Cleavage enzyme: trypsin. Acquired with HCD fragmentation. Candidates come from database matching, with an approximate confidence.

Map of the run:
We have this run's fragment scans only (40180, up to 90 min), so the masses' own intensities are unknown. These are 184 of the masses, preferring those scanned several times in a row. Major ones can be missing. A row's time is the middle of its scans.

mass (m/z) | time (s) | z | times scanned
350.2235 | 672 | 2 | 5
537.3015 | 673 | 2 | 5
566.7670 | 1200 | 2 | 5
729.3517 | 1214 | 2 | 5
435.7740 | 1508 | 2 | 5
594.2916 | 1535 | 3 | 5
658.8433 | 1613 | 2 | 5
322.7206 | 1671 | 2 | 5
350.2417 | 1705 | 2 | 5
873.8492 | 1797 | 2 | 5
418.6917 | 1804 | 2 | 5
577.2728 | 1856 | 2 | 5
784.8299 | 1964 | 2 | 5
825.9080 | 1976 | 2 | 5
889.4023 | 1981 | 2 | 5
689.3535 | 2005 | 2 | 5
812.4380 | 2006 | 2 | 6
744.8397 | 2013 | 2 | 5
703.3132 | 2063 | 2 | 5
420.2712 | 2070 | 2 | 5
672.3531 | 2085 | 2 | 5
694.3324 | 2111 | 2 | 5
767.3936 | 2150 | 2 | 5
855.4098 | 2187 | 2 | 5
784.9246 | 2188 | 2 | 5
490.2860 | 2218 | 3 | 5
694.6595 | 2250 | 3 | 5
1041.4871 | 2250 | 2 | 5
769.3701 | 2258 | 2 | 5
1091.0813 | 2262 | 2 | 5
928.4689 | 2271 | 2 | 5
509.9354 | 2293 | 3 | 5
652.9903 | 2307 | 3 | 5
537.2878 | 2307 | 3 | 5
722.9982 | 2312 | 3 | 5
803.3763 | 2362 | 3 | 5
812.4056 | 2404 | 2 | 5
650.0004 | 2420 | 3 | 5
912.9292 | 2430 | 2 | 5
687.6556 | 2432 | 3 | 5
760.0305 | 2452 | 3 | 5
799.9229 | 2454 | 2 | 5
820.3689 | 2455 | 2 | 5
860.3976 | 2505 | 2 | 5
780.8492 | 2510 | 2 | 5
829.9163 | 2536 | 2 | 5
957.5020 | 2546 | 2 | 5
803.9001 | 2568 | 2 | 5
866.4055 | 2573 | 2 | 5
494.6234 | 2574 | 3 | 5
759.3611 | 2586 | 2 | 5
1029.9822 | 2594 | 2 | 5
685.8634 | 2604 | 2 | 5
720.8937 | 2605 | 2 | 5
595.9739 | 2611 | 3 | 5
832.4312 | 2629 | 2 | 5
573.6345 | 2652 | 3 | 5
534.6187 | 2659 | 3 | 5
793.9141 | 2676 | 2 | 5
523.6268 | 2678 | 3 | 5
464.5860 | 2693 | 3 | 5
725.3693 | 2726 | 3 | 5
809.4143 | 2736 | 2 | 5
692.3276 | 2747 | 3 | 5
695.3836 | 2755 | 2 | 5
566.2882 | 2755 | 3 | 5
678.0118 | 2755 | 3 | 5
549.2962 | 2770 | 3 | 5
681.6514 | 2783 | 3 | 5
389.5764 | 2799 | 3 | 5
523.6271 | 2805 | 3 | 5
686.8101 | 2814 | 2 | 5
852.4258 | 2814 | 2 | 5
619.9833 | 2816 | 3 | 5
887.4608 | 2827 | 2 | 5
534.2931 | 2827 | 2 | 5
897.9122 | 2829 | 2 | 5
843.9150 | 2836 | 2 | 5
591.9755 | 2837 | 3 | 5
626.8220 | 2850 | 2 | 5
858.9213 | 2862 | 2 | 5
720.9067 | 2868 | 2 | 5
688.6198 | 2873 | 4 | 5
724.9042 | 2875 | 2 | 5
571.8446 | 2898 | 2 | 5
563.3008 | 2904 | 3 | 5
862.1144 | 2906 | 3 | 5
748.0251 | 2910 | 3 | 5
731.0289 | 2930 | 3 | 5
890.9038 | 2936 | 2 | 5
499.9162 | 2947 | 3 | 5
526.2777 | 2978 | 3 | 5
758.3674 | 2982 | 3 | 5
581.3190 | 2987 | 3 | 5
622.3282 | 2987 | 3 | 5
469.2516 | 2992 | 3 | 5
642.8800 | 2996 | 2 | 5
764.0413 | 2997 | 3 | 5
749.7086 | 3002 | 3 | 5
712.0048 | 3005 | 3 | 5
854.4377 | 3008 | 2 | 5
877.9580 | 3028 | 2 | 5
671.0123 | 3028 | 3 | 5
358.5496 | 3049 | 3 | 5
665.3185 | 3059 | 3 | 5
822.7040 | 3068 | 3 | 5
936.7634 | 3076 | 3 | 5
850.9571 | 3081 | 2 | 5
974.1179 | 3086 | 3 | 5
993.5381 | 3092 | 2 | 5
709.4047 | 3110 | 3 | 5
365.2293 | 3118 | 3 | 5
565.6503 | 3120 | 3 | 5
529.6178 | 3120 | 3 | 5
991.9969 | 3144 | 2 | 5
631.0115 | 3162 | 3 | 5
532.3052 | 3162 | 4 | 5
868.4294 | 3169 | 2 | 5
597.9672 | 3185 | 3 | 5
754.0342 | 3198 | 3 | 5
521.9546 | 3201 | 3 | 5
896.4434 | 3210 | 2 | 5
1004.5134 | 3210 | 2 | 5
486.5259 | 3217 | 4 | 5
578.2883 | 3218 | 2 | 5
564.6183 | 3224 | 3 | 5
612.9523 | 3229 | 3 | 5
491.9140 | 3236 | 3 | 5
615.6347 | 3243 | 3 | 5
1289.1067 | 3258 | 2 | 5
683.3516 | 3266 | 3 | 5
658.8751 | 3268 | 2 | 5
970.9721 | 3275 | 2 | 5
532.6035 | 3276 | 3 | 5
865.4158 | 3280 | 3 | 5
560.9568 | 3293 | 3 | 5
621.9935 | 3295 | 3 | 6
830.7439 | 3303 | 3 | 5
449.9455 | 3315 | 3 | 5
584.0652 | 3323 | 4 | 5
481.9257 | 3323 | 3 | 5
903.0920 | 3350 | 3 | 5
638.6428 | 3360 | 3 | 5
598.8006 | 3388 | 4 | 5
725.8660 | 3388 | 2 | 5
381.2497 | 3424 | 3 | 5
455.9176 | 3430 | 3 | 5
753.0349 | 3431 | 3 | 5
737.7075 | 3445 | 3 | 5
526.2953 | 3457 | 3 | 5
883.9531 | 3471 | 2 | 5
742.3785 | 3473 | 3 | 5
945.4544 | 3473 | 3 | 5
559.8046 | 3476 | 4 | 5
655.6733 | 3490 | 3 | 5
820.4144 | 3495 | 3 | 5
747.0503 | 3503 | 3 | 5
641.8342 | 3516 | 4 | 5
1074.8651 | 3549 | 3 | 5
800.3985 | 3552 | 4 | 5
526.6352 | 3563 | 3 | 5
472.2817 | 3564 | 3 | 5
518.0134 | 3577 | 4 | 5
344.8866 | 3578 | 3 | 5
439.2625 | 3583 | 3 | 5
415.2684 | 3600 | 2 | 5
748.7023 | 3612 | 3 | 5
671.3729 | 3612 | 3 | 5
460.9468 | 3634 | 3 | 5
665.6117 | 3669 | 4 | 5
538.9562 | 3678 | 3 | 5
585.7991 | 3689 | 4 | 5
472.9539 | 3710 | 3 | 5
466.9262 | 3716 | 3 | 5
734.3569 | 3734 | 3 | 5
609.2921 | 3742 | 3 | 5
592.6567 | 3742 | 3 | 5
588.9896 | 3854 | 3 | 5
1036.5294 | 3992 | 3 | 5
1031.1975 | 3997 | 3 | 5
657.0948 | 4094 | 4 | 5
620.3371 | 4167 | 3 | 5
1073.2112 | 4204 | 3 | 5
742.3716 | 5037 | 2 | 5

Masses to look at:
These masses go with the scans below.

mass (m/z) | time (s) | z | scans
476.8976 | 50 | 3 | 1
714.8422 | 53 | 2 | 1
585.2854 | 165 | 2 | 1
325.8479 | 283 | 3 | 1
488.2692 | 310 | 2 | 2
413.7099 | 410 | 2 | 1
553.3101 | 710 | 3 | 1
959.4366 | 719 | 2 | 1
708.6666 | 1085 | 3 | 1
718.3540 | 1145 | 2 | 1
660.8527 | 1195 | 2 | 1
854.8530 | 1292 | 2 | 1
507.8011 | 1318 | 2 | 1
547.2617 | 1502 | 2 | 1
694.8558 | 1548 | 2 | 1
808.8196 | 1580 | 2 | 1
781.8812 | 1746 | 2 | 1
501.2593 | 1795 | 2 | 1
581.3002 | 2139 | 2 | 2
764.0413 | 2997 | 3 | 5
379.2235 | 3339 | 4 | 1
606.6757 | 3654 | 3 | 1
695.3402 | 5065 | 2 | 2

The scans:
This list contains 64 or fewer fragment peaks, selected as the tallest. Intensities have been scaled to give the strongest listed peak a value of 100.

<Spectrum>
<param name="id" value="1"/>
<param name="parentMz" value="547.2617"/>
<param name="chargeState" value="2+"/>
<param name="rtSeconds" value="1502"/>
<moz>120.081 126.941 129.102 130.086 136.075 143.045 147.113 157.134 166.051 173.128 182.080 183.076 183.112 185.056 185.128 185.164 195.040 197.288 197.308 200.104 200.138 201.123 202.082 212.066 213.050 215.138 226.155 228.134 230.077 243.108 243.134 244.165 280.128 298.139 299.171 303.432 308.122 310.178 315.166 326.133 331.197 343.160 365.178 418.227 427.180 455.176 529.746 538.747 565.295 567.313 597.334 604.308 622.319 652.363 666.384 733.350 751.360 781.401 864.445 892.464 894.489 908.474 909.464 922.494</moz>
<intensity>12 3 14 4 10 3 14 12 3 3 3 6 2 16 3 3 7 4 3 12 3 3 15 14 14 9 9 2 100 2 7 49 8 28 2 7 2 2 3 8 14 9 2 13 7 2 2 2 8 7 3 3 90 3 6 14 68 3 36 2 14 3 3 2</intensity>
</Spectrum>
Plausible peptides:
* DNLEGFSSPK [near certain]
Fragment assignments: {"immonium F": 120.081, "y1-H2O": 129.102, "y1-NH3": 130.086, "y1": 147.113, "internal NL-CO": 200.138, "a2": 202.082, "b2-H2O": 212.066, "b2-NH3": 213.050, "internal LE-CO": 215.138, "y2-H2O": 226.155, "internal NL": 228.134, "b2": 230.077, "internal LE": 243.134, "y2": 244.165, "a3": 315.166, "b3-NH3": 326.133, "y3": 331.197, "b3": 343.160, "y4": 418.227, "b4-NH3": 455.176, "prec-NH3 2+": 538.747, "y5": 565.295, "y6-H2O": 604.308, "y6": 622.319, "y7-H2O": 733.350, "y7": 751.360, "y8": 864.445}

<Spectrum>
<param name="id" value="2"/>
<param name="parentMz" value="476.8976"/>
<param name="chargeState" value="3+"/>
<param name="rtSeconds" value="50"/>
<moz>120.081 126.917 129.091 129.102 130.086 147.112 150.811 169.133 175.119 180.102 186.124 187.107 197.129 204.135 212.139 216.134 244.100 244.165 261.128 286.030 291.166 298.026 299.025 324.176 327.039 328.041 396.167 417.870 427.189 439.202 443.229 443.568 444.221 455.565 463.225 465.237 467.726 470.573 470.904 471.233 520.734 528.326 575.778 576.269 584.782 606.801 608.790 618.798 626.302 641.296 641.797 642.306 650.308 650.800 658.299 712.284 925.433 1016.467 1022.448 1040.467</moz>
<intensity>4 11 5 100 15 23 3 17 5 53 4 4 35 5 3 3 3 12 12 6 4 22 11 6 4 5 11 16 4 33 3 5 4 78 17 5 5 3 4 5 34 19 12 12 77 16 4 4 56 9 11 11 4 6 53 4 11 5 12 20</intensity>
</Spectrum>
Plausible peptides:
* IM[Oxidation]KDYDREASGK [near certain]
Fragment assignments: {"y1-H2O": 129.102, "y1-NH3": 130.086, "y1": 147.112, "y2-H2O": 186.124, "y2-NH3": 187.107, "b2-CH4SO": 197.129, "y2": 204.135, "b2": 261.128, "y3": 291.166, "y6 2+": 324.176, "y11 3+": 439.202, "internal REAS": 444.221, "prec-CH4SO 3+": 455.565, "y8 2+": 463.225, "y9 2+": 520.734, "y10-H2O 2+": 575.778, "y10-NH3 2+": 576.269, "y10 2+": 584.782, "y11-CH4SO 2+": 626.302, "b11 2+": 641.797, "y11 2+": 658.299, "y8": 925.433, "y9-H2O": 1022.448, "y9": 1040.467}

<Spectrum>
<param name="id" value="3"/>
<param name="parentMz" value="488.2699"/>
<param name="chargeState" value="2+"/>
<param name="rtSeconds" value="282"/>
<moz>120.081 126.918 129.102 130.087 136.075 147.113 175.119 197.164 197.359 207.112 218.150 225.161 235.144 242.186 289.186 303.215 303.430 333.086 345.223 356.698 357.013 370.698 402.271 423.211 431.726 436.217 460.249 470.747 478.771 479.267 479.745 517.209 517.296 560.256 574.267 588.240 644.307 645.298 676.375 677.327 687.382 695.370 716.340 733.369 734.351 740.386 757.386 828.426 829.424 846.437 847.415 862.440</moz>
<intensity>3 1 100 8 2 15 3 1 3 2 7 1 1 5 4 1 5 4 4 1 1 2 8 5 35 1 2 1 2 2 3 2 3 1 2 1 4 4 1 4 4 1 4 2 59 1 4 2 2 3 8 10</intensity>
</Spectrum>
Plausible peptides:
* IKGC[Carbamidomethyl]DIAAK [near certain]
Fragment assignments: {"y1-H2O": 129.102, "y1-NH3": 130.087, "y1": 147.113, "y2": 218.150, "b2-NH3": 225.161, "b2": 242.186, "y3": 289.186, "internal GC[Carbamidomethyl]D": 333.086, "y4": 402.271, "y8-NH3 2+": 423.211, "y8 2+": 431.726, "prec-H2O 2+": 479.267, "y5": 517.296, "b5": 574.267, "y6": 677.327, "y7-H2O": 716.340, "y7": 734.351, "b8": 829.424, "y8": 862.440}

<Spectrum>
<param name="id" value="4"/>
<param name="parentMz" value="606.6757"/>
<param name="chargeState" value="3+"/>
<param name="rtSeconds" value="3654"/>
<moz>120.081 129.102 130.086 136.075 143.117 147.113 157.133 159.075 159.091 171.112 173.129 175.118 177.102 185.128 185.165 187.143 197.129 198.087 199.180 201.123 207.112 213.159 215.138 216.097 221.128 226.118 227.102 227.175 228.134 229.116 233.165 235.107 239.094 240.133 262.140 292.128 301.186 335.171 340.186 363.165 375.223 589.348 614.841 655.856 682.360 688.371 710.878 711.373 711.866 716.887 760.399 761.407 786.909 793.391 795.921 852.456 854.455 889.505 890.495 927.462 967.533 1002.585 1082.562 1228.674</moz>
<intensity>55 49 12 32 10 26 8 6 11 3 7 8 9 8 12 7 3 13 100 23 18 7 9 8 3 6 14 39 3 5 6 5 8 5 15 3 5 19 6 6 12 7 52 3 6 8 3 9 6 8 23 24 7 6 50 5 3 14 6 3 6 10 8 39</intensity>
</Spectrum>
Plausible peptides:
* IIASGFPEIKGDTILDK with an M+1 precursor [near certain]
Fragment assignments: {"immonium F": 120.081, "y1-H2O": 129.102, "y1-NH3": 130.086, "y1": 147.113, "internal IA-CO": 157.133, "internal AS": 159.075, "internal IA": 185.128, "internal TI-CO": 187.143, "internal TI-H2O": 197.129, "internal ASG-H2O": 198.087, "a2": 199.180, "internal LD-CO": 201.123, "internal TI": 215.138, "internal ASG": 216.097, "internal PE": 227.102, "b2": 227.175, "internal LD": 229.116, "y2": 262.140, "internal SGF": 292.128, "internal PEI": 340.186, "internal ASGF": 363.165, "y3": 375.223, "y5": 589.348, "b12 2+": 614.841, "y12 2+": 688.371, "y13 2+": 716.887, "y14 2+": 760.399, "y7": 761.407, "y15-H2O 2+": 786.909, "y15 2+": 795.921, "y16 2+": 852.456, "y8": 889.505, "y9": 1002.585, "b12": 1228.674}

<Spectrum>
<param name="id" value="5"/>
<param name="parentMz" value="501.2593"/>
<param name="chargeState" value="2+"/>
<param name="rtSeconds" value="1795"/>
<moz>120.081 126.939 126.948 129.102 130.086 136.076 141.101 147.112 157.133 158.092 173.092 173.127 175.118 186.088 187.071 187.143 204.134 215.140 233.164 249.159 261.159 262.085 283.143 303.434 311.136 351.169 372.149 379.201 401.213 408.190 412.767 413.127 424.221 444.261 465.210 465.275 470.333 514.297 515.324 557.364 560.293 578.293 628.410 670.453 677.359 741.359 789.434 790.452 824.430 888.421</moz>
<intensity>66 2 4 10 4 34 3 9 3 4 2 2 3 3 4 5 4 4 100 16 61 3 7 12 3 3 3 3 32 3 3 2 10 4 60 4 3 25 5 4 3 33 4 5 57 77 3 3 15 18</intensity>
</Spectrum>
Plausible peptides:
* IFYIGGM[Oxidation]GK [near certain]
Fragment assignments: {"immonium F": 120.081, "y1-H2O": 129.102, "y1-NH3": 130.086, "immonium Y": 136.076, "y1": 147.112, "y2": 204.134, "a2": 233.164, "b2": 261.159, "internal GGM[Oxidation]": 262.085, "internal FY-CO": 283.143, "internal FY": 311.136, "y3": 351.169, "y5-CH4SO": 401.213, "y4": 408.190, "b3": 424.221, "y5": 465.210, "y6-CH4SO": 514.297, "y6": 578.293, "y7-CH4SO": 677.359, "y7": 741.359, "y8-CH4SO": 824.430, "y8": 888.421}

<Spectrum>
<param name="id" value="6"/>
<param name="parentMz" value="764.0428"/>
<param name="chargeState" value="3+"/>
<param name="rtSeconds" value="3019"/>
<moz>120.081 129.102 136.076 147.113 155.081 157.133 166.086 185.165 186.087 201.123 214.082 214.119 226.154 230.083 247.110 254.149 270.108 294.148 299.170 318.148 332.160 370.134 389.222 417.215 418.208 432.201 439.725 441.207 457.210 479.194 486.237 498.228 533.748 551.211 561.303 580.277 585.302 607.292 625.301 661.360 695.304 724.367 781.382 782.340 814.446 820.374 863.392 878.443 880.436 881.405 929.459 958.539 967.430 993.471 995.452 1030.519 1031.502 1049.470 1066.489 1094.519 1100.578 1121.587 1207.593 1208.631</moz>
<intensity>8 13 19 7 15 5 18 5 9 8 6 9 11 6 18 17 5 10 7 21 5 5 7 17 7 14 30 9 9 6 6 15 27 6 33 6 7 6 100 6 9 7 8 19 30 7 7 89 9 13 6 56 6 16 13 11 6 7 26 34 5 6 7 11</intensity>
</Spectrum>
Plausible peptides: unidentified

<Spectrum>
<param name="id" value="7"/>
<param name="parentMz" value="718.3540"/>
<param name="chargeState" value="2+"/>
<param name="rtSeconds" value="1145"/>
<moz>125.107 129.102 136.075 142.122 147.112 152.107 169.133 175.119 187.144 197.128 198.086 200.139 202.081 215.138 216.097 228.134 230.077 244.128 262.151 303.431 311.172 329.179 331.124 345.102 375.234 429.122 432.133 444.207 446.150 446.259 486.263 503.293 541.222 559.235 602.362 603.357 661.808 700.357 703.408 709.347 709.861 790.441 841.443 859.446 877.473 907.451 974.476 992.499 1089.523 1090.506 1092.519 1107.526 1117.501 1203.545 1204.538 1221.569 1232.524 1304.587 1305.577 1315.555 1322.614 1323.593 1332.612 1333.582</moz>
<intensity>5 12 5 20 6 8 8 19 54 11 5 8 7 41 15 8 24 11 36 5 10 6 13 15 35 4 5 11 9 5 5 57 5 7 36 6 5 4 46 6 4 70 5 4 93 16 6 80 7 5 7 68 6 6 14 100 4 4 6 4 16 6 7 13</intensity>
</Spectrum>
Plausible peptides:
* LTNDDSSTVQLSR [near certain]
Fragment assignments: {"y1": 175.119, "a2": 187.144, "b2-H2O": 197.128, "internal TN-H2O": 198.086, "internal VQ-CO": 200.139, "internal ND-CO": 202.081, "b2": 215.138, "internal TN": 216.097, "internal VQ": 228.134, "internal ND": 230.077, "y2": 262.151, "b3-H2O": 311.172, "b3": 329.179, "internal TND": 331.124, "internal NDD": 345.102, "y3": 375.234, "internal NDDS": 432.133, "b4": 444.207, "internal TNDD": 446.150, "y4-NH3": 486.263, "y4": 503.293, "b5-H2O": 541.222, "b5": 559.235, "y5": 602.362, "y12 2+": 661.808, "y6": 703.408, "prec-H2O 2+": 709.347, "y7": 790.441, "y8": 877.473, "y9": 992.499, "y10-H2O": 1089.523, "y10-NH3": 1090.506, "y10": 1107.526, "y11-NH3": 1204.538, "y11": 1221.569, "y12": 1322.614}

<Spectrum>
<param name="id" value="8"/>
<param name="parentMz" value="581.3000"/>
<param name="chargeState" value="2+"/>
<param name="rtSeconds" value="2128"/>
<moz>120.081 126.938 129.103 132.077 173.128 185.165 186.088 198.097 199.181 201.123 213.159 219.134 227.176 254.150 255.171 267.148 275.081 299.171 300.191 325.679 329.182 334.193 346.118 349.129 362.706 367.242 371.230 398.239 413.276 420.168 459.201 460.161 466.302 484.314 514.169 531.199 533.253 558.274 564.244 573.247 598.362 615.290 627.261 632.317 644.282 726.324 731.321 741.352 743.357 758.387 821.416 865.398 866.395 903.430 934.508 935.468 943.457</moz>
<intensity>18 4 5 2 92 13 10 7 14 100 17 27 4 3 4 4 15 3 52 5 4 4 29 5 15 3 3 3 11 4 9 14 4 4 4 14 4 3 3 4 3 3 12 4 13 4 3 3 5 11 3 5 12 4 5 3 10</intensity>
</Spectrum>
Plausible peptides:
* TVVIANC[Carbamidomethyl]GQLS [near certain]
Fragment assignments: {"a2": 173.128, "internal VI-CO": 185.165, "internal AN": 186.088, "b2": 201.123, "internal VI": 213.159, "y2": 219.134, "internal NC[Carbamidomethyl]": 275.081, "internal IAN": 299.171, "b3": 300.191, "y3-H2O": 329.182, "internal ANC[Carbamidomethyl]": 346.118, "internal VIAN": 398.239, "b4": 413.276, "internal IANC[Carbamidomethyl]": 459.201, "internal NC[Carbamidomethyl]GQ": 460.161, "b5-H2O": 466.302, "b5": 484.314, "y5": 564.244, "b6": 598.362, "y7-H2O": 731.321, "b7-NH3": 741.352, "b7": 758.387, "b9": 943.457}

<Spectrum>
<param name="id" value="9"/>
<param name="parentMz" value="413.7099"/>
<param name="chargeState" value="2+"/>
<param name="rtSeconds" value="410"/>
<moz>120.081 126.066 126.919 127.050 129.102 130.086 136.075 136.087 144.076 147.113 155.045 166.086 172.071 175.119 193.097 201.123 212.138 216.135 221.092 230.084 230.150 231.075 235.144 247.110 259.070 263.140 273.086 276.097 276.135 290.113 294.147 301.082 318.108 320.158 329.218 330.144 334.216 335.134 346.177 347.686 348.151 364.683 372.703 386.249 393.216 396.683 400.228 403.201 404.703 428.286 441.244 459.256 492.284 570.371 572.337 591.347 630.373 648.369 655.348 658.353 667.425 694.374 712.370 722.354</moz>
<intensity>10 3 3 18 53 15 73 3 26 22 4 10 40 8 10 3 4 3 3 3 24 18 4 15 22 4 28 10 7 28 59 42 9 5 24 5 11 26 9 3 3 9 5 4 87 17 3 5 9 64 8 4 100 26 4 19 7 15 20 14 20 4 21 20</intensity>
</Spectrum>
Plausible peptides:
* NGYVVM[Oxidation]K [near certain]
Fragment assignments: {"y1-H2O": 129.102, "y1-NH3": 130.086, "immonium Y": 136.075, "a2": 144.076, "y1": 147.113, "b2-NH3": 155.045, "b2": 172.071, "internal GY-CO": 193.097, "internal GY": 221.092, "y2-CH4SO": 230.150, "internal YV-CO": 235.144, "internal VM[Oxidation]": 247.110, "internal YV": 263.140, "y2-H2O": 276.135, "y2": 294.147, "b3-NH3": 318.108, "internal GYV": 320.158, "y3-CH4SO": 329.218, "b3": 335.134, "internal VVM[Oxidation]": 346.177, "y3": 393.216, "prec-H2O 2+": 404.703, "y4-CH4SO": 428.286, "y4": 492.284, "y5-CH4SO": 591.347, "y6-CH4SO": 648.369, "y5": 655.348, "y6": 712.370}

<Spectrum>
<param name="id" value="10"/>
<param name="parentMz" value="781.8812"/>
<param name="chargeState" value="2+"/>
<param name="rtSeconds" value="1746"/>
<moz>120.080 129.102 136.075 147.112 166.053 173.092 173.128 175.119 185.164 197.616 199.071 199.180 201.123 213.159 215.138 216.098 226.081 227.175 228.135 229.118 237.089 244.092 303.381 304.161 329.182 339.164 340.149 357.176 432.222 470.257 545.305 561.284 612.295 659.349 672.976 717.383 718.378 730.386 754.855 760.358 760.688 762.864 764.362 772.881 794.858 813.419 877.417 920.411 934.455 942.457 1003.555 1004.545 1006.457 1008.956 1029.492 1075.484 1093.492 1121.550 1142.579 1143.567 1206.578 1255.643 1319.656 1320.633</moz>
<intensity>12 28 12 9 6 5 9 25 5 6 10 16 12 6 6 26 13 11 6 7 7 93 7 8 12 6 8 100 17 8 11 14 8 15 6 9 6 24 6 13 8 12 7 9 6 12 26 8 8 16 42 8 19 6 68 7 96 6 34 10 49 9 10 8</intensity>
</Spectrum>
Plausible peptides:
* NELLSEM[Oxidation]ANLQER [near certain]
Fragment assignments: {"internal LS-CO": 173.128, "y1": 175.119, "internal LL-CO": 199.180, "internal LS": 201.123, "a2": 216.098, "b2-H2O": 226.081, "internal LL": 227.175, "internal NL": 228.135, "b2": 244.092, "y2": 304.161, "a3": 329.182, "b3-H2O": 339.164, "b3-NH3": 340.149, "b3": 357.176, "y3": 432.222, "b4": 470.257, "y4": 545.305, "y5": 659.349, "y6": 730.386, "prec-H2O 2+": 772.881, "y7-CH4SO": 813.419, "y7": 877.417, "y8-CH4SO": 942.457, "y8": 1006.457, "y9-CH4SO": 1029.492, "y9-H2O": 1075.484, "y9": 1093.492, "y10-CH4SO": 1142.579, "y10": 1206.578, "y11": 1319.656}

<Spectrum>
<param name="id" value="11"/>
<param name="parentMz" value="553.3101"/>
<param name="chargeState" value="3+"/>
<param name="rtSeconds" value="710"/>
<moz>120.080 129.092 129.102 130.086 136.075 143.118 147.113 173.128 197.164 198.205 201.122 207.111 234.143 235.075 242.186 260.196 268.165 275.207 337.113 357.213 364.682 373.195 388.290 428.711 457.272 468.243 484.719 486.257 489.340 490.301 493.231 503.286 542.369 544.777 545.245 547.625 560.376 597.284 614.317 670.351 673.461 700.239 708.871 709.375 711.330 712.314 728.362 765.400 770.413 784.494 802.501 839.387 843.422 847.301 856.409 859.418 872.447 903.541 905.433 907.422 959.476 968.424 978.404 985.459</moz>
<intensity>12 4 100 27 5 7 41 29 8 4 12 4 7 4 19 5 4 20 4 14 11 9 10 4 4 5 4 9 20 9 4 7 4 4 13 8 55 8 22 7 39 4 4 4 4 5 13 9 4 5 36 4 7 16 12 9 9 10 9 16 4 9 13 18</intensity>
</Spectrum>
Plausible peptides:
* KIDEQNQEIATLKK [near certain]
Fragment assignments: {"y1-H2O": 129.102, "y1-NH3": 130.086, "y1": 147.113, "b2": 242.186, "y2": 275.207, "b3": 357.213, "b6 2+": 364.682, "y3": 388.290, "b7 2+": 428.711, "y8-NH3 2+": 457.272, "b4-H2O": 468.243, "b8-NH3 2+": 484.719, "b4": 486.257, "y4": 489.340, "b8 2+": 493.231, "y5-H2O": 542.369, "y5": 560.376, "b5-NH3": 597.284, "b5": 614.317, "y6": 673.461, "y12 2+": 708.871, "y12 2+ 13C": 709.375, "b6-NH3": 711.330, "b6": 728.362, "y7-H2O": 784.494, "y7": 802.501, "b7-NH3": 839.387, "b7": 856.409, "b8-NH3": 968.424, "b8": 985.459}

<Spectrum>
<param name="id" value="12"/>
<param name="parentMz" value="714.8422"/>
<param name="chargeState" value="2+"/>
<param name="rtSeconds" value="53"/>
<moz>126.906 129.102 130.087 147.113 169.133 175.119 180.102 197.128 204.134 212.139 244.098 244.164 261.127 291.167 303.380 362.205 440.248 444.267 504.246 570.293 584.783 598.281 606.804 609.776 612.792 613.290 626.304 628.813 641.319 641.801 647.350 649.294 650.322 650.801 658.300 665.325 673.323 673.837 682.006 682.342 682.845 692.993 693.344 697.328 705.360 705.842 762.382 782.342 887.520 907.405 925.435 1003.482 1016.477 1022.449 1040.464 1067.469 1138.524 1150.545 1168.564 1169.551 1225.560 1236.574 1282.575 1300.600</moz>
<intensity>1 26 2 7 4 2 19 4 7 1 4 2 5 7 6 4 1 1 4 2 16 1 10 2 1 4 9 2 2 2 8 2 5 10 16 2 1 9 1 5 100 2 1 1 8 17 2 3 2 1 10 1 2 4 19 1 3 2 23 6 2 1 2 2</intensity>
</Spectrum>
The same neutral mass as scan 2, at another charge and at about the same time. Recurring here: scan 2's b11 2+, y1, y2, y3, y8, y9, y10 2+ and y11 2+.
Plausible peptides:
* IM[Oxidation]KDYDREASGK [near certain]
Fragment assignments: {"y1-H2O": 129.102, "y1-NH3": 130.087, "y1": 147.113, "b2-CH4SO": 197.128, "y2": 204.134, "b2": 261.127, "y3": 291.167, "y4": 362.205, "b4-CH4SO": 440.248, "b4": 504.246, "y10 2+": 584.783, "b10 2+": 613.290, "y11-CH4SO 2+": 626.304, "b11 2+": 641.801, "y6": 647.350, "b5-H2O": 649.294, "y11 2+": 658.300, "prec-CH4SO 2+": 682.845, "prec-H2O 2+": 705.842, "y7": 762.382, "b6": 782.342, "y8": 925.435, "b8-CH4SO": 1003.482, "y9-H2O": 1022.449, "y9": 1040.464, "b8": 1067.469, "b9": 1138.524, "y10-H2O": 1150.545, "y10": 1168.564, "b10": 1225.560, "b11": 1282.575}

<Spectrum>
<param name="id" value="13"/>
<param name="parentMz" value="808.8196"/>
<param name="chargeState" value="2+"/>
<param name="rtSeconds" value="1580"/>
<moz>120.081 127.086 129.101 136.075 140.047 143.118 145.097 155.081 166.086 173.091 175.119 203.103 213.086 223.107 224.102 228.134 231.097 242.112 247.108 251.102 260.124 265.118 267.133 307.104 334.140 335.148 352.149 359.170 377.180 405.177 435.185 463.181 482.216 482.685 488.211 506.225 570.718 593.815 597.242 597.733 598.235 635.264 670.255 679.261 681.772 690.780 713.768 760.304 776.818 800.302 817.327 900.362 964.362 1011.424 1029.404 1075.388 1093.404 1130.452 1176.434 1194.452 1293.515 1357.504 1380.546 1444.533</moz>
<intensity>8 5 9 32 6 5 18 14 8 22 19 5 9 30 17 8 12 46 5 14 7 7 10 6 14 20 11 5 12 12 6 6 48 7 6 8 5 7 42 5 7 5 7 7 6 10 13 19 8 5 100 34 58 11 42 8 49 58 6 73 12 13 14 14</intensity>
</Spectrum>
Plausible peptides:
* ATSYTEM[Oxidation]GYDFC[Carbamidomethyl]R [near certain]
Fragment assignments: {"immonium F": 120.081, "immonium Y": 136.075, "a2": 145.097, "b2-H2O": 155.081, "b2": 173.091, "y1": 175.119, "internal TE-CO": 203.103, "internal TE-H2O": 213.086, "internal SY-CO": 223.107, "internal TE": 231.097, "b3-H2O": 242.112, "internal YT-H2O": 247.108, "internal SY": 251.102, "b3": 260.124, "internal YT": 265.118, "internal TSY-H2O": 334.140, "y2": 335.148, "internal TSY": 352.149, "b4-H2O": 405.177, "y3": 482.216, "y7 2+": 482.685, "b5-H2O": 506.225, "y4": 597.242, "y9 2+": 597.733, "y9 2+ 13C": 598.235, "b6-H2O": 635.264, "y10-H2O 2+": 670.255, "y10 2+": 679.261, "y11-H2O 2+": 713.768, "y5": 760.304, "prec-CH4SO 2+": 776.818, "y6": 817.327, "y7-CH4SO": 900.362, "y7": 964.362, "y8-CH4SO": 1029.404, "y8-H2O": 1075.388, "y8": 1093.404, "y9-CH4SO": 1130.452, "y9-H2O": 1176.434, "y9": 1194.452, "y10-CH4SO": 1293.515, "y10": 1357.504, "y11-CH4SO": 1380.546, "y11": 1444.533}

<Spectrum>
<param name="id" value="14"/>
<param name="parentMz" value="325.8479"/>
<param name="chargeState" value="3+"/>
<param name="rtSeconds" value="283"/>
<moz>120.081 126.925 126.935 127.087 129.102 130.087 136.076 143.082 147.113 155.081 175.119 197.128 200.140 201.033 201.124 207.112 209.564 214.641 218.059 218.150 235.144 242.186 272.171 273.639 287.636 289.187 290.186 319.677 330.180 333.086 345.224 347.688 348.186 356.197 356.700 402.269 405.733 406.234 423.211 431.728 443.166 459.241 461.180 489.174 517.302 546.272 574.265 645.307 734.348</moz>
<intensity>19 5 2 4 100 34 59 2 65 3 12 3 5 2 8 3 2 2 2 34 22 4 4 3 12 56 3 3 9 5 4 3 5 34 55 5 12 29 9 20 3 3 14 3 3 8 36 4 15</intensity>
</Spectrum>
The same neutral mass as scan 3, in a different charge state and at about the same time. Shared peaks include scan 3's b5, y1, y2, y3, y4, y5, y7 and y8 2+.
Plausible peptides:
* IKGC[Carbamidomethyl]DIAAK [near certain]
Fragment assignments: {"y1-H2O": 129.102, "y1-NH3": 130.087, "internal AA": 143.082, "y1": 147.113, "y2-H2O": 200.140, "y2-NH3": 201.124, "internal GC[Carbamidomethyl]": 218.059, "y2": 218.150, "b2": 242.186, "b5 2+": 287.636, "y3": 289.187, "internal GC[Carbamidomethyl]D": 333.086, "y4": 402.269, "y8-NH3 2+": 423.211, "y8 2+": 431.728, "b4": 459.241, "internal KGC[Carbamidomethyl]D": 461.180, "y5": 517.302, "a5": 546.272, "b5": 574.265, "y7": 734.348}

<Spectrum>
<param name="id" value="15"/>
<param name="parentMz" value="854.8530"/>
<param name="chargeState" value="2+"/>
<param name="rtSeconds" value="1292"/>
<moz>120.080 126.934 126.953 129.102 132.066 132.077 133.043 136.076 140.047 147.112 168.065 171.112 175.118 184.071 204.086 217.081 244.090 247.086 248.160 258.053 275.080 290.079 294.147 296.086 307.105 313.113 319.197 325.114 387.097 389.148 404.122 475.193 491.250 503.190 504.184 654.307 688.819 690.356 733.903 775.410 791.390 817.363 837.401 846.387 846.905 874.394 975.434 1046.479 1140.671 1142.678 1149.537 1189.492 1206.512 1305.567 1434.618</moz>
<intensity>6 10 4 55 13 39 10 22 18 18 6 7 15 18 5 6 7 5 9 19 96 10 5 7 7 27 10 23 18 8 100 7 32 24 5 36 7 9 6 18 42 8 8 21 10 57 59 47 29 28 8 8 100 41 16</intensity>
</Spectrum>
Plausible peptides:
* NC[Carbamidomethyl]EVC[Carbamidomethyl]ATGYYGDATK [near certain]
Fragment assignments: {"y1-H2O": 129.102, "immonium C(cam)": 133.043, "immonium Y": 136.076, "y1": 147.112, "internal GDA": 244.090, "a2": 247.086, "y2": 248.160, "b2-NH3": 258.053, "b2": 275.080, "internal C[Carbamidomethyl]E": 290.079, "y3": 319.197, "b3-NH3": 387.097, "internal C[Carbamidomethyl]EV": 389.148, "b3": 404.122, "a4": 475.193, "y5": 491.250, "b4": 503.190, "y6": 654.307, "y7": 817.363, "y8": 874.394, "y9": 975.434, "y10": 1046.479, "y11-NH3": 1189.492, "y11": 1206.512, "y12": 1305.567, "y13": 1434.618}

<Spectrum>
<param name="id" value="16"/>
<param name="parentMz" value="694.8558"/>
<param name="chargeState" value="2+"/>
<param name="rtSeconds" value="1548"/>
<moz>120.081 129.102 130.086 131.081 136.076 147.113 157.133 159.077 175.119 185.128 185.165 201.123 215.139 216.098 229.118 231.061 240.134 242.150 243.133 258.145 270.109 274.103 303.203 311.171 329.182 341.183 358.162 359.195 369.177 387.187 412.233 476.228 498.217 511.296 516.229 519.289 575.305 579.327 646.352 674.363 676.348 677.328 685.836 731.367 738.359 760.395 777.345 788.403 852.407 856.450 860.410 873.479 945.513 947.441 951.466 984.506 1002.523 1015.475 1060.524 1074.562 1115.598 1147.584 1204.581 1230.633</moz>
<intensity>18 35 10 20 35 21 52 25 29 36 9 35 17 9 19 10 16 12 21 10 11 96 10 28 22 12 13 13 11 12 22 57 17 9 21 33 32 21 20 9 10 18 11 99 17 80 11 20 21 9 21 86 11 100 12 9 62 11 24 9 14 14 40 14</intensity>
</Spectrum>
Plausible peptides:
* SADLEINANSAGVK [near certain]
Fragment assignments: {"y1-H2O": 129.102, "y1-NH3": 130.086, "a2": 131.081, "y1": 147.113, "b2": 159.077, "internal SAG": 216.098, "b3": 274.103, "y3": 303.203, "internal DLE": 358.162, "a4": 359.195, "b4-H2O": 369.177, "b4": 387.187, "b5-H2O": 498.217, "b5": 516.229, "y7": 646.352, "y8": 760.395, "y9-NH3": 856.450, "y9": 873.479, "y10-H2O": 984.506, "y10": 1002.523, "b10": 1015.475, "y11": 1115.598, "y12": 1230.633}

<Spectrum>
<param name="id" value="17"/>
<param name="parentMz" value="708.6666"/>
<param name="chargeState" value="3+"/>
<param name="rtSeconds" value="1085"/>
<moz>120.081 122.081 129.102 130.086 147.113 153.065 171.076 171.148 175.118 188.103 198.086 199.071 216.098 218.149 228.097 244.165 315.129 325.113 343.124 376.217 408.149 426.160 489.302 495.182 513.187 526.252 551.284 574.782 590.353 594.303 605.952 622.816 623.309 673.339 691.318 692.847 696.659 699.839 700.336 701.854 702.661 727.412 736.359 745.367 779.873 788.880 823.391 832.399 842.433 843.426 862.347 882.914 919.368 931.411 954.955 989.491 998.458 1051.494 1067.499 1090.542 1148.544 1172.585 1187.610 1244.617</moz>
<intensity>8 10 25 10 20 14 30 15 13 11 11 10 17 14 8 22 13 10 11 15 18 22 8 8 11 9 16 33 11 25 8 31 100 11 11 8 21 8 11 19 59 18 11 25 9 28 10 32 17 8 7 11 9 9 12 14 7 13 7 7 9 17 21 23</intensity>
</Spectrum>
Plausible peptides:
* QSGSTSSSGTGPTFDHTLGTAK [near certain]
Fragment assignments: {"immonium F": 120.081, "y1-H2O": 129.102, "y1-NH3": 130.086, "y1": 147.113, "a2": 188.103, "b2-H2O": 198.086, "b2-NH3": 199.071, "b2": 216.098, "y2": 218.149, "b4-NH3": 343.124, "y4": 376.217, "y5": 489.302, "y6": 590.353, "y11 2+": 594.303, "y12 2+": 622.816, "y13 2+": 673.339, "y14-H2O 2+": 692.847, "y14 2+": 701.854, "prec-H2O 3+": 702.661, "y7": 727.412, "y15-H2O 2+": 736.359, "y15 2+": 745.367, "y16-H2O 2+": 779.873, "y16 2+": 788.880, "y17-H2O 2+": 823.391, "y17 2+": 832.399, "y8": 842.433, "b10-H2O": 862.347, "y18 2+": 882.914, "b11-H2O": 919.368, "y20 2+": 954.955, "y9": 989.491, "y21 2+": 998.458, "y10": 1090.542, "y11": 1187.610, "y12": 1244.617}

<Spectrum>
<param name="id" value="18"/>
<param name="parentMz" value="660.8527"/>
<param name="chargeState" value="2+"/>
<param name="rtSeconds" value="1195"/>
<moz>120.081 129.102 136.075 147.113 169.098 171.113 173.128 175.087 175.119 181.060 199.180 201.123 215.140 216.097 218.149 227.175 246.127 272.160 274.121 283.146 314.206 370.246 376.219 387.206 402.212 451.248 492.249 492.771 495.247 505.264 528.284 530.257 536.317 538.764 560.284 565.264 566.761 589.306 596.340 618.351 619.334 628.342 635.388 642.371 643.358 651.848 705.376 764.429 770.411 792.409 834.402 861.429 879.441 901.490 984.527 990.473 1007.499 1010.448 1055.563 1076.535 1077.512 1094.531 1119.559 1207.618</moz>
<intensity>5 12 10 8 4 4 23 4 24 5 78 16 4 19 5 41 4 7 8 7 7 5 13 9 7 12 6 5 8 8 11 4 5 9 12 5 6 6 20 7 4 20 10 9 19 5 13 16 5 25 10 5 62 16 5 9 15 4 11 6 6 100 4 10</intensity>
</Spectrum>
Plausible peptides:
* ILSQSSSLESAAK [near certain]
Fragment assignments: {"y1-H2O": 129.102, "y1": 147.113, "a2": 199.180, "y2-NH3": 201.123, "internal SQ": 216.097, "y2": 218.149, "b2": 227.175, "y3-NH3": 272.160, "b3": 314.206, "y4": 376.219, "y10-H2O 2+": 495.247, "y5": 505.264, "y11-H2O 2+": 538.764, "y6": 618.351, "prec-H2O 2+": 651.848, "y7": 705.376, "y8": 792.409, "y9-H2O": 861.429, "y9": 879.441, "y10-NH3": 990.473, "y10": 1007.499, "y11-NH3": 1077.512, "y11": 1094.531, "y12": 1207.618}

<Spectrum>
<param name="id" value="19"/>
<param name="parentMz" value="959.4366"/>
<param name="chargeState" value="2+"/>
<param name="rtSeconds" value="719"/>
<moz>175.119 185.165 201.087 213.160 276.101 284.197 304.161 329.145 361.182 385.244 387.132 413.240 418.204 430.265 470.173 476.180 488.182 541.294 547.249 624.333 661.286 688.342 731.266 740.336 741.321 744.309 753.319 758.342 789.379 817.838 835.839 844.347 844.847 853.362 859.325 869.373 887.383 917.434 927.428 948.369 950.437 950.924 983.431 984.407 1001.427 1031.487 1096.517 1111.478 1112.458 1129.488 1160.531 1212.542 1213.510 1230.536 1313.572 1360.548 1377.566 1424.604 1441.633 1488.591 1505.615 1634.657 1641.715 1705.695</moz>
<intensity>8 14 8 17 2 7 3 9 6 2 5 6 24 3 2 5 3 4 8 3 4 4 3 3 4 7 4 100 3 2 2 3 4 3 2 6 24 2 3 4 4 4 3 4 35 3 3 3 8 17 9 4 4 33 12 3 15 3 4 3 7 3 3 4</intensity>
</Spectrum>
Plausible peptides:
* LVAEQM[Oxidation]TQNEPNEGGER [near certain]
Fragment assignments: {"y1": 175.119, "a2": 185.165, "internal AE": 201.087, "b2": 213.160, "internal QM[Oxidation]": 276.101, "b3": 284.197, "y2": 304.161, "internal AEQ": 329.145, "y3": 361.182, "a4": 385.244, "b4": 413.240, "y4": 418.204, "internal AEQM[Oxidation]": 476.180, "b5": 541.294, "y5": 547.249, "b6-CH4SO": 624.333, "y6": 661.286, "b6": 688.342, "y7-H2O": 740.336, "y7-NH3": 741.321, "y13-H2O 2+": 744.309, "y13 2+": 753.319, "y7": 758.342, "b7": 789.379, "y14 2+": 817.838, "y15-H2O 2+": 844.347, "y15-NH3 2+": 844.847, "y15 2+": 853.362, "y8-H2O": 869.373, "y8": 887.383, "b8": 917.434, "prec-CH4SO 2+": 927.428, "prec-H2O 2+": 950.437, "prec-NH3 2+": 950.924, "y9-NH3": 984.407, "y9": 1001.427, "b9": 1031.487, "y10-H2O": 1111.478, "y10-NH3": 1112.458, "y10": 1129.488, "b10": 1160.531, "y11-NH3": 1213.510, "y11": 1230.536, "y12-CH4SO": 1313.572, "y12-NH3": 1360.548, "y12": 1377.566, "y13-CH4SO": 1441.633, "y13-NH3": 1488.591, "y13": 1505.615, "y14": 1634.657, "y15-CH4SO": 1641.715, "y15": 1705.695}

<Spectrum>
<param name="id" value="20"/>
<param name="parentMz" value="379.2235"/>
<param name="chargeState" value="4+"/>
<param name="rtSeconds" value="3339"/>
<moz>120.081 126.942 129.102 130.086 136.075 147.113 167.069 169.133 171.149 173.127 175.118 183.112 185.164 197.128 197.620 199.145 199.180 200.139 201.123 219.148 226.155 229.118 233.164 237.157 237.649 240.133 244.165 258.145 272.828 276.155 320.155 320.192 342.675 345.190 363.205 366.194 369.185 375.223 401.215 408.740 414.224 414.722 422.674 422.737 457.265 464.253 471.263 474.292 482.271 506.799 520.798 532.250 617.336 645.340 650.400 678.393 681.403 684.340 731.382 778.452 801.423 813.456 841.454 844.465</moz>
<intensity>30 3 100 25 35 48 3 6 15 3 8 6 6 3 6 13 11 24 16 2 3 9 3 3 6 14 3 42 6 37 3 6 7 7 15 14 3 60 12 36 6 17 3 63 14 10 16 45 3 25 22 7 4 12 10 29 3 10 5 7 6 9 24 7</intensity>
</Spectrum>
Plausible peptides:
* AKYPDRIPVVVEK [near certain]
Fragment assignments: {"y1-H2O": 129.102, "y1-NH3": 130.086, "immonium Y": 136.075, "y1": 147.113, "internal PV-CO": 169.133, "internal VV-CO": 171.149, "b2-NH3": 183.112, "internal PV": 197.128, "internal VV": 199.145, "b2": 200.139, "internal VE-CO": 201.123, "internal VE": 229.118, "y4 2+": 237.649, "y2-H2O": 258.145, "y2": 276.155, "b3-H2O": 345.190, "b3": 363.205, "b6 2+": 366.194, "internal PDR": 369.185, "y3": 375.223, "b7-NH3 2+": 414.224, "b7 2+": 422.737, "y4-NH3": 457.265, "b8 2+": 471.263, "y4": 474.292, "internal PDRI": 482.271, "b9 2+": 520.798, "internal YPDR": 532.250, "internal PDRIPV": 678.393, "b6": 731.382, "b7": 844.465}

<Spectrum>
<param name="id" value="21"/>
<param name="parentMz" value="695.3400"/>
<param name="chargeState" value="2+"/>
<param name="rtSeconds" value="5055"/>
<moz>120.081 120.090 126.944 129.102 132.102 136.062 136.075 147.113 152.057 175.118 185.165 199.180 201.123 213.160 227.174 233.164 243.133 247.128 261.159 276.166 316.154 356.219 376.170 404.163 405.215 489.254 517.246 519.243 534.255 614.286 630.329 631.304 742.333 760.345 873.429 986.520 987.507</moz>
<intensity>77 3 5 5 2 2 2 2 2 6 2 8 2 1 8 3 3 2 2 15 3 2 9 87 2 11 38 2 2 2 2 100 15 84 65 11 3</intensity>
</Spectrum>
Plausible peptides:
* C[Pyro-carbamidomethyl]LFLIEPEETR [likely]
Fragment assignments: {"immonium F": 120.081, "y1": 175.118, "internal LI-CO": 199.180, "internal LI": 227.174, "internal LF-CO": 233.164, "internal IE": 243.133, "internal LF": 261.159, "y2": 276.166, "y5 2+": 316.154, "internal LIE": 356.219, "a3": 376.170, "b3": 404.163, "a4": 489.254, "b4": 517.246, "y4": 534.255, "b5": 630.329, "y5": 631.304, "y6-H2O": 742.333, "y6": 760.345, "y7": 873.429, "y8": 986.520}

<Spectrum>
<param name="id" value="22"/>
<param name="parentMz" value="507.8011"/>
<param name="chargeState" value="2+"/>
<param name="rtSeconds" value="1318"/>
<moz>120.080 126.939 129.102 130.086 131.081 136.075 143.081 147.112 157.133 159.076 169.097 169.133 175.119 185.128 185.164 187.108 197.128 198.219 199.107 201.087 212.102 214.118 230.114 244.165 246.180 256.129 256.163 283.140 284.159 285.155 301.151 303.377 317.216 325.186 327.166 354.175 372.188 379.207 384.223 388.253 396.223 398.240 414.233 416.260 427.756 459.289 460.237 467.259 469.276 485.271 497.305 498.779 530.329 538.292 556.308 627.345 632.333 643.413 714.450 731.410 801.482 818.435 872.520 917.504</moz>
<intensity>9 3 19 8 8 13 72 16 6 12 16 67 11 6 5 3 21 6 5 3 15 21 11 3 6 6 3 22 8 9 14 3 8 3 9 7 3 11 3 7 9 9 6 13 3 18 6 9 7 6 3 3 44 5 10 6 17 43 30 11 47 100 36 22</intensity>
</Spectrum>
Plausible peptides:
* AAASALAAAAVK [near certain]
Fragment assignments: {"y1-H2O": 129.102, "y1-NH3": 130.086, "internal AS-CO": 131.081, "b2": 143.081, "y1": 147.112, "internal AL-CO": 157.133, "internal AS": 159.076, "internal AL": 185.128, "internal AAS-H2O": 212.102, "b3": 214.118, "internal AAS": 230.114, "y2": 246.180, "internal ALA": 256.163, "b4-H2O": 283.140, "internal AAAA": 285.155, "b4": 301.151, "y3": 317.216, "b5-H2O": 354.175, "b5": 372.188, "y4": 388.253, "y10-H2O 2+": 427.756, "y5": 459.289, "b6-H2O": 467.259, "b6": 485.271, "y6": 530.329, "b7-H2O": 538.292, "b7": 556.308, "b8": 627.345, "y7": 643.413, "y8": 714.450, "y9": 801.482, "y10": 872.520}

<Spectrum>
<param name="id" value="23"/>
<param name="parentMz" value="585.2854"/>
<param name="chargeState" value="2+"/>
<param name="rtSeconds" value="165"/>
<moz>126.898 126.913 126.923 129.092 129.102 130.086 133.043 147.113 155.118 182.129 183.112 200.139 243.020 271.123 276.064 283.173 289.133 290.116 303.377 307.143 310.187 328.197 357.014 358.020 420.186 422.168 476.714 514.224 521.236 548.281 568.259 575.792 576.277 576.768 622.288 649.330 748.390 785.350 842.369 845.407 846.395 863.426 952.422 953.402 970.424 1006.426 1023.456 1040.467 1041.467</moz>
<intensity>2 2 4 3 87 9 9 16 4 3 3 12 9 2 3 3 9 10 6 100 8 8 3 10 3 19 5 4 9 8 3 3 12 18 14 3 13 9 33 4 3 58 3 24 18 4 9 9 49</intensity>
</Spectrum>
Plausible peptides:
* KAQGYTVDC[Carbamidomethyl]K [near certain]
Fragment assignments: {"y1-H2O": 129.102, "y1-NH3": 130.086, "immonium C(cam)": 133.043, "y1": 147.113, "b2-H2O": 182.129, "b2-NH3": 183.112, "b2": 200.139, "internal DC[Carbamidomethyl]": 276.064, "y2-H2O": 289.133, "y2-NH3": 290.116, "y2": 307.143, "b3-H2O": 310.187, "b3": 328.197, "internal AQGY": 420.186, "y3": 422.168, "y8-H2O 2+": 476.714, "y4": 521.236, "b5": 548.281, "prec-H2O 2+": 576.277, "prec-NH3 2+": 576.768, "y5": 622.288, "b6": 649.330, "b7": 748.390, "y6": 785.350, "y7": 842.369, "b8-H2O": 845.407, "b8-NH3": 846.395, "b8": 863.426, "y8-H2O": 952.422, "y8-NH3": 953.402, "y8": 970.424, "b9-NH3": 1006.426, "b9": 1023.456, "y9": 1041.467}

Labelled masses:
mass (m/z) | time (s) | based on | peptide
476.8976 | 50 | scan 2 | IM[Oxidation]KDYDREASGK
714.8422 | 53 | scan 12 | IM[Oxidation]KDYDREASGK
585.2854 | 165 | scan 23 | KAQGYTVDC[Carbamidomethyl]K
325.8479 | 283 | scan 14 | IKGC[Carbamidomethyl]DIAAK
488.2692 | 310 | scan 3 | IKGC[Carbamidomethyl]DIAAK
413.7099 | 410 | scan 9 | NGYVVM[Oxidation]K
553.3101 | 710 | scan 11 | KIDEQNQEIATLKK
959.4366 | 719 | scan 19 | LVAEQM[Oxidation]TQNEPNEGGER
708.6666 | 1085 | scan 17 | QSGSTSSSGTGPTFDHTLGTAK
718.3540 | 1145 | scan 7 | LTNDDSSTVQLSR
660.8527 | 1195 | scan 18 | ILSQSSSLESAAK
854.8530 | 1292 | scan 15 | NC[Carbamidomethyl]EVC[Carbamidomethyl]ATGYYGDATK
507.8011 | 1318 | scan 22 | AAASALAAAAVK
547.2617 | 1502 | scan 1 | DNLEGFSSPK
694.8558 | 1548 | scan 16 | SADLEINANSAGVK
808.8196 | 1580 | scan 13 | ATSYTEM[Oxidation]GYDFC[Carbamidomethyl]R
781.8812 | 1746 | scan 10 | NELLSEM[Oxidation]ANLQER
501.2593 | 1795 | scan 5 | IFYIGGM[Oxidation]GK
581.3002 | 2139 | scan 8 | TVVIANC[Carbamidomethyl]GQLS
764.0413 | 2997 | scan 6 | unassigned
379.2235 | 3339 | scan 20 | AKYPDRIPVVVEK
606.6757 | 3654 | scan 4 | IIASGFPEIKGDTILDK with an M+1 precursor
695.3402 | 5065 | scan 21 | C[Pyro-carbamidomethyl]LFLIEPEETR (uncertain)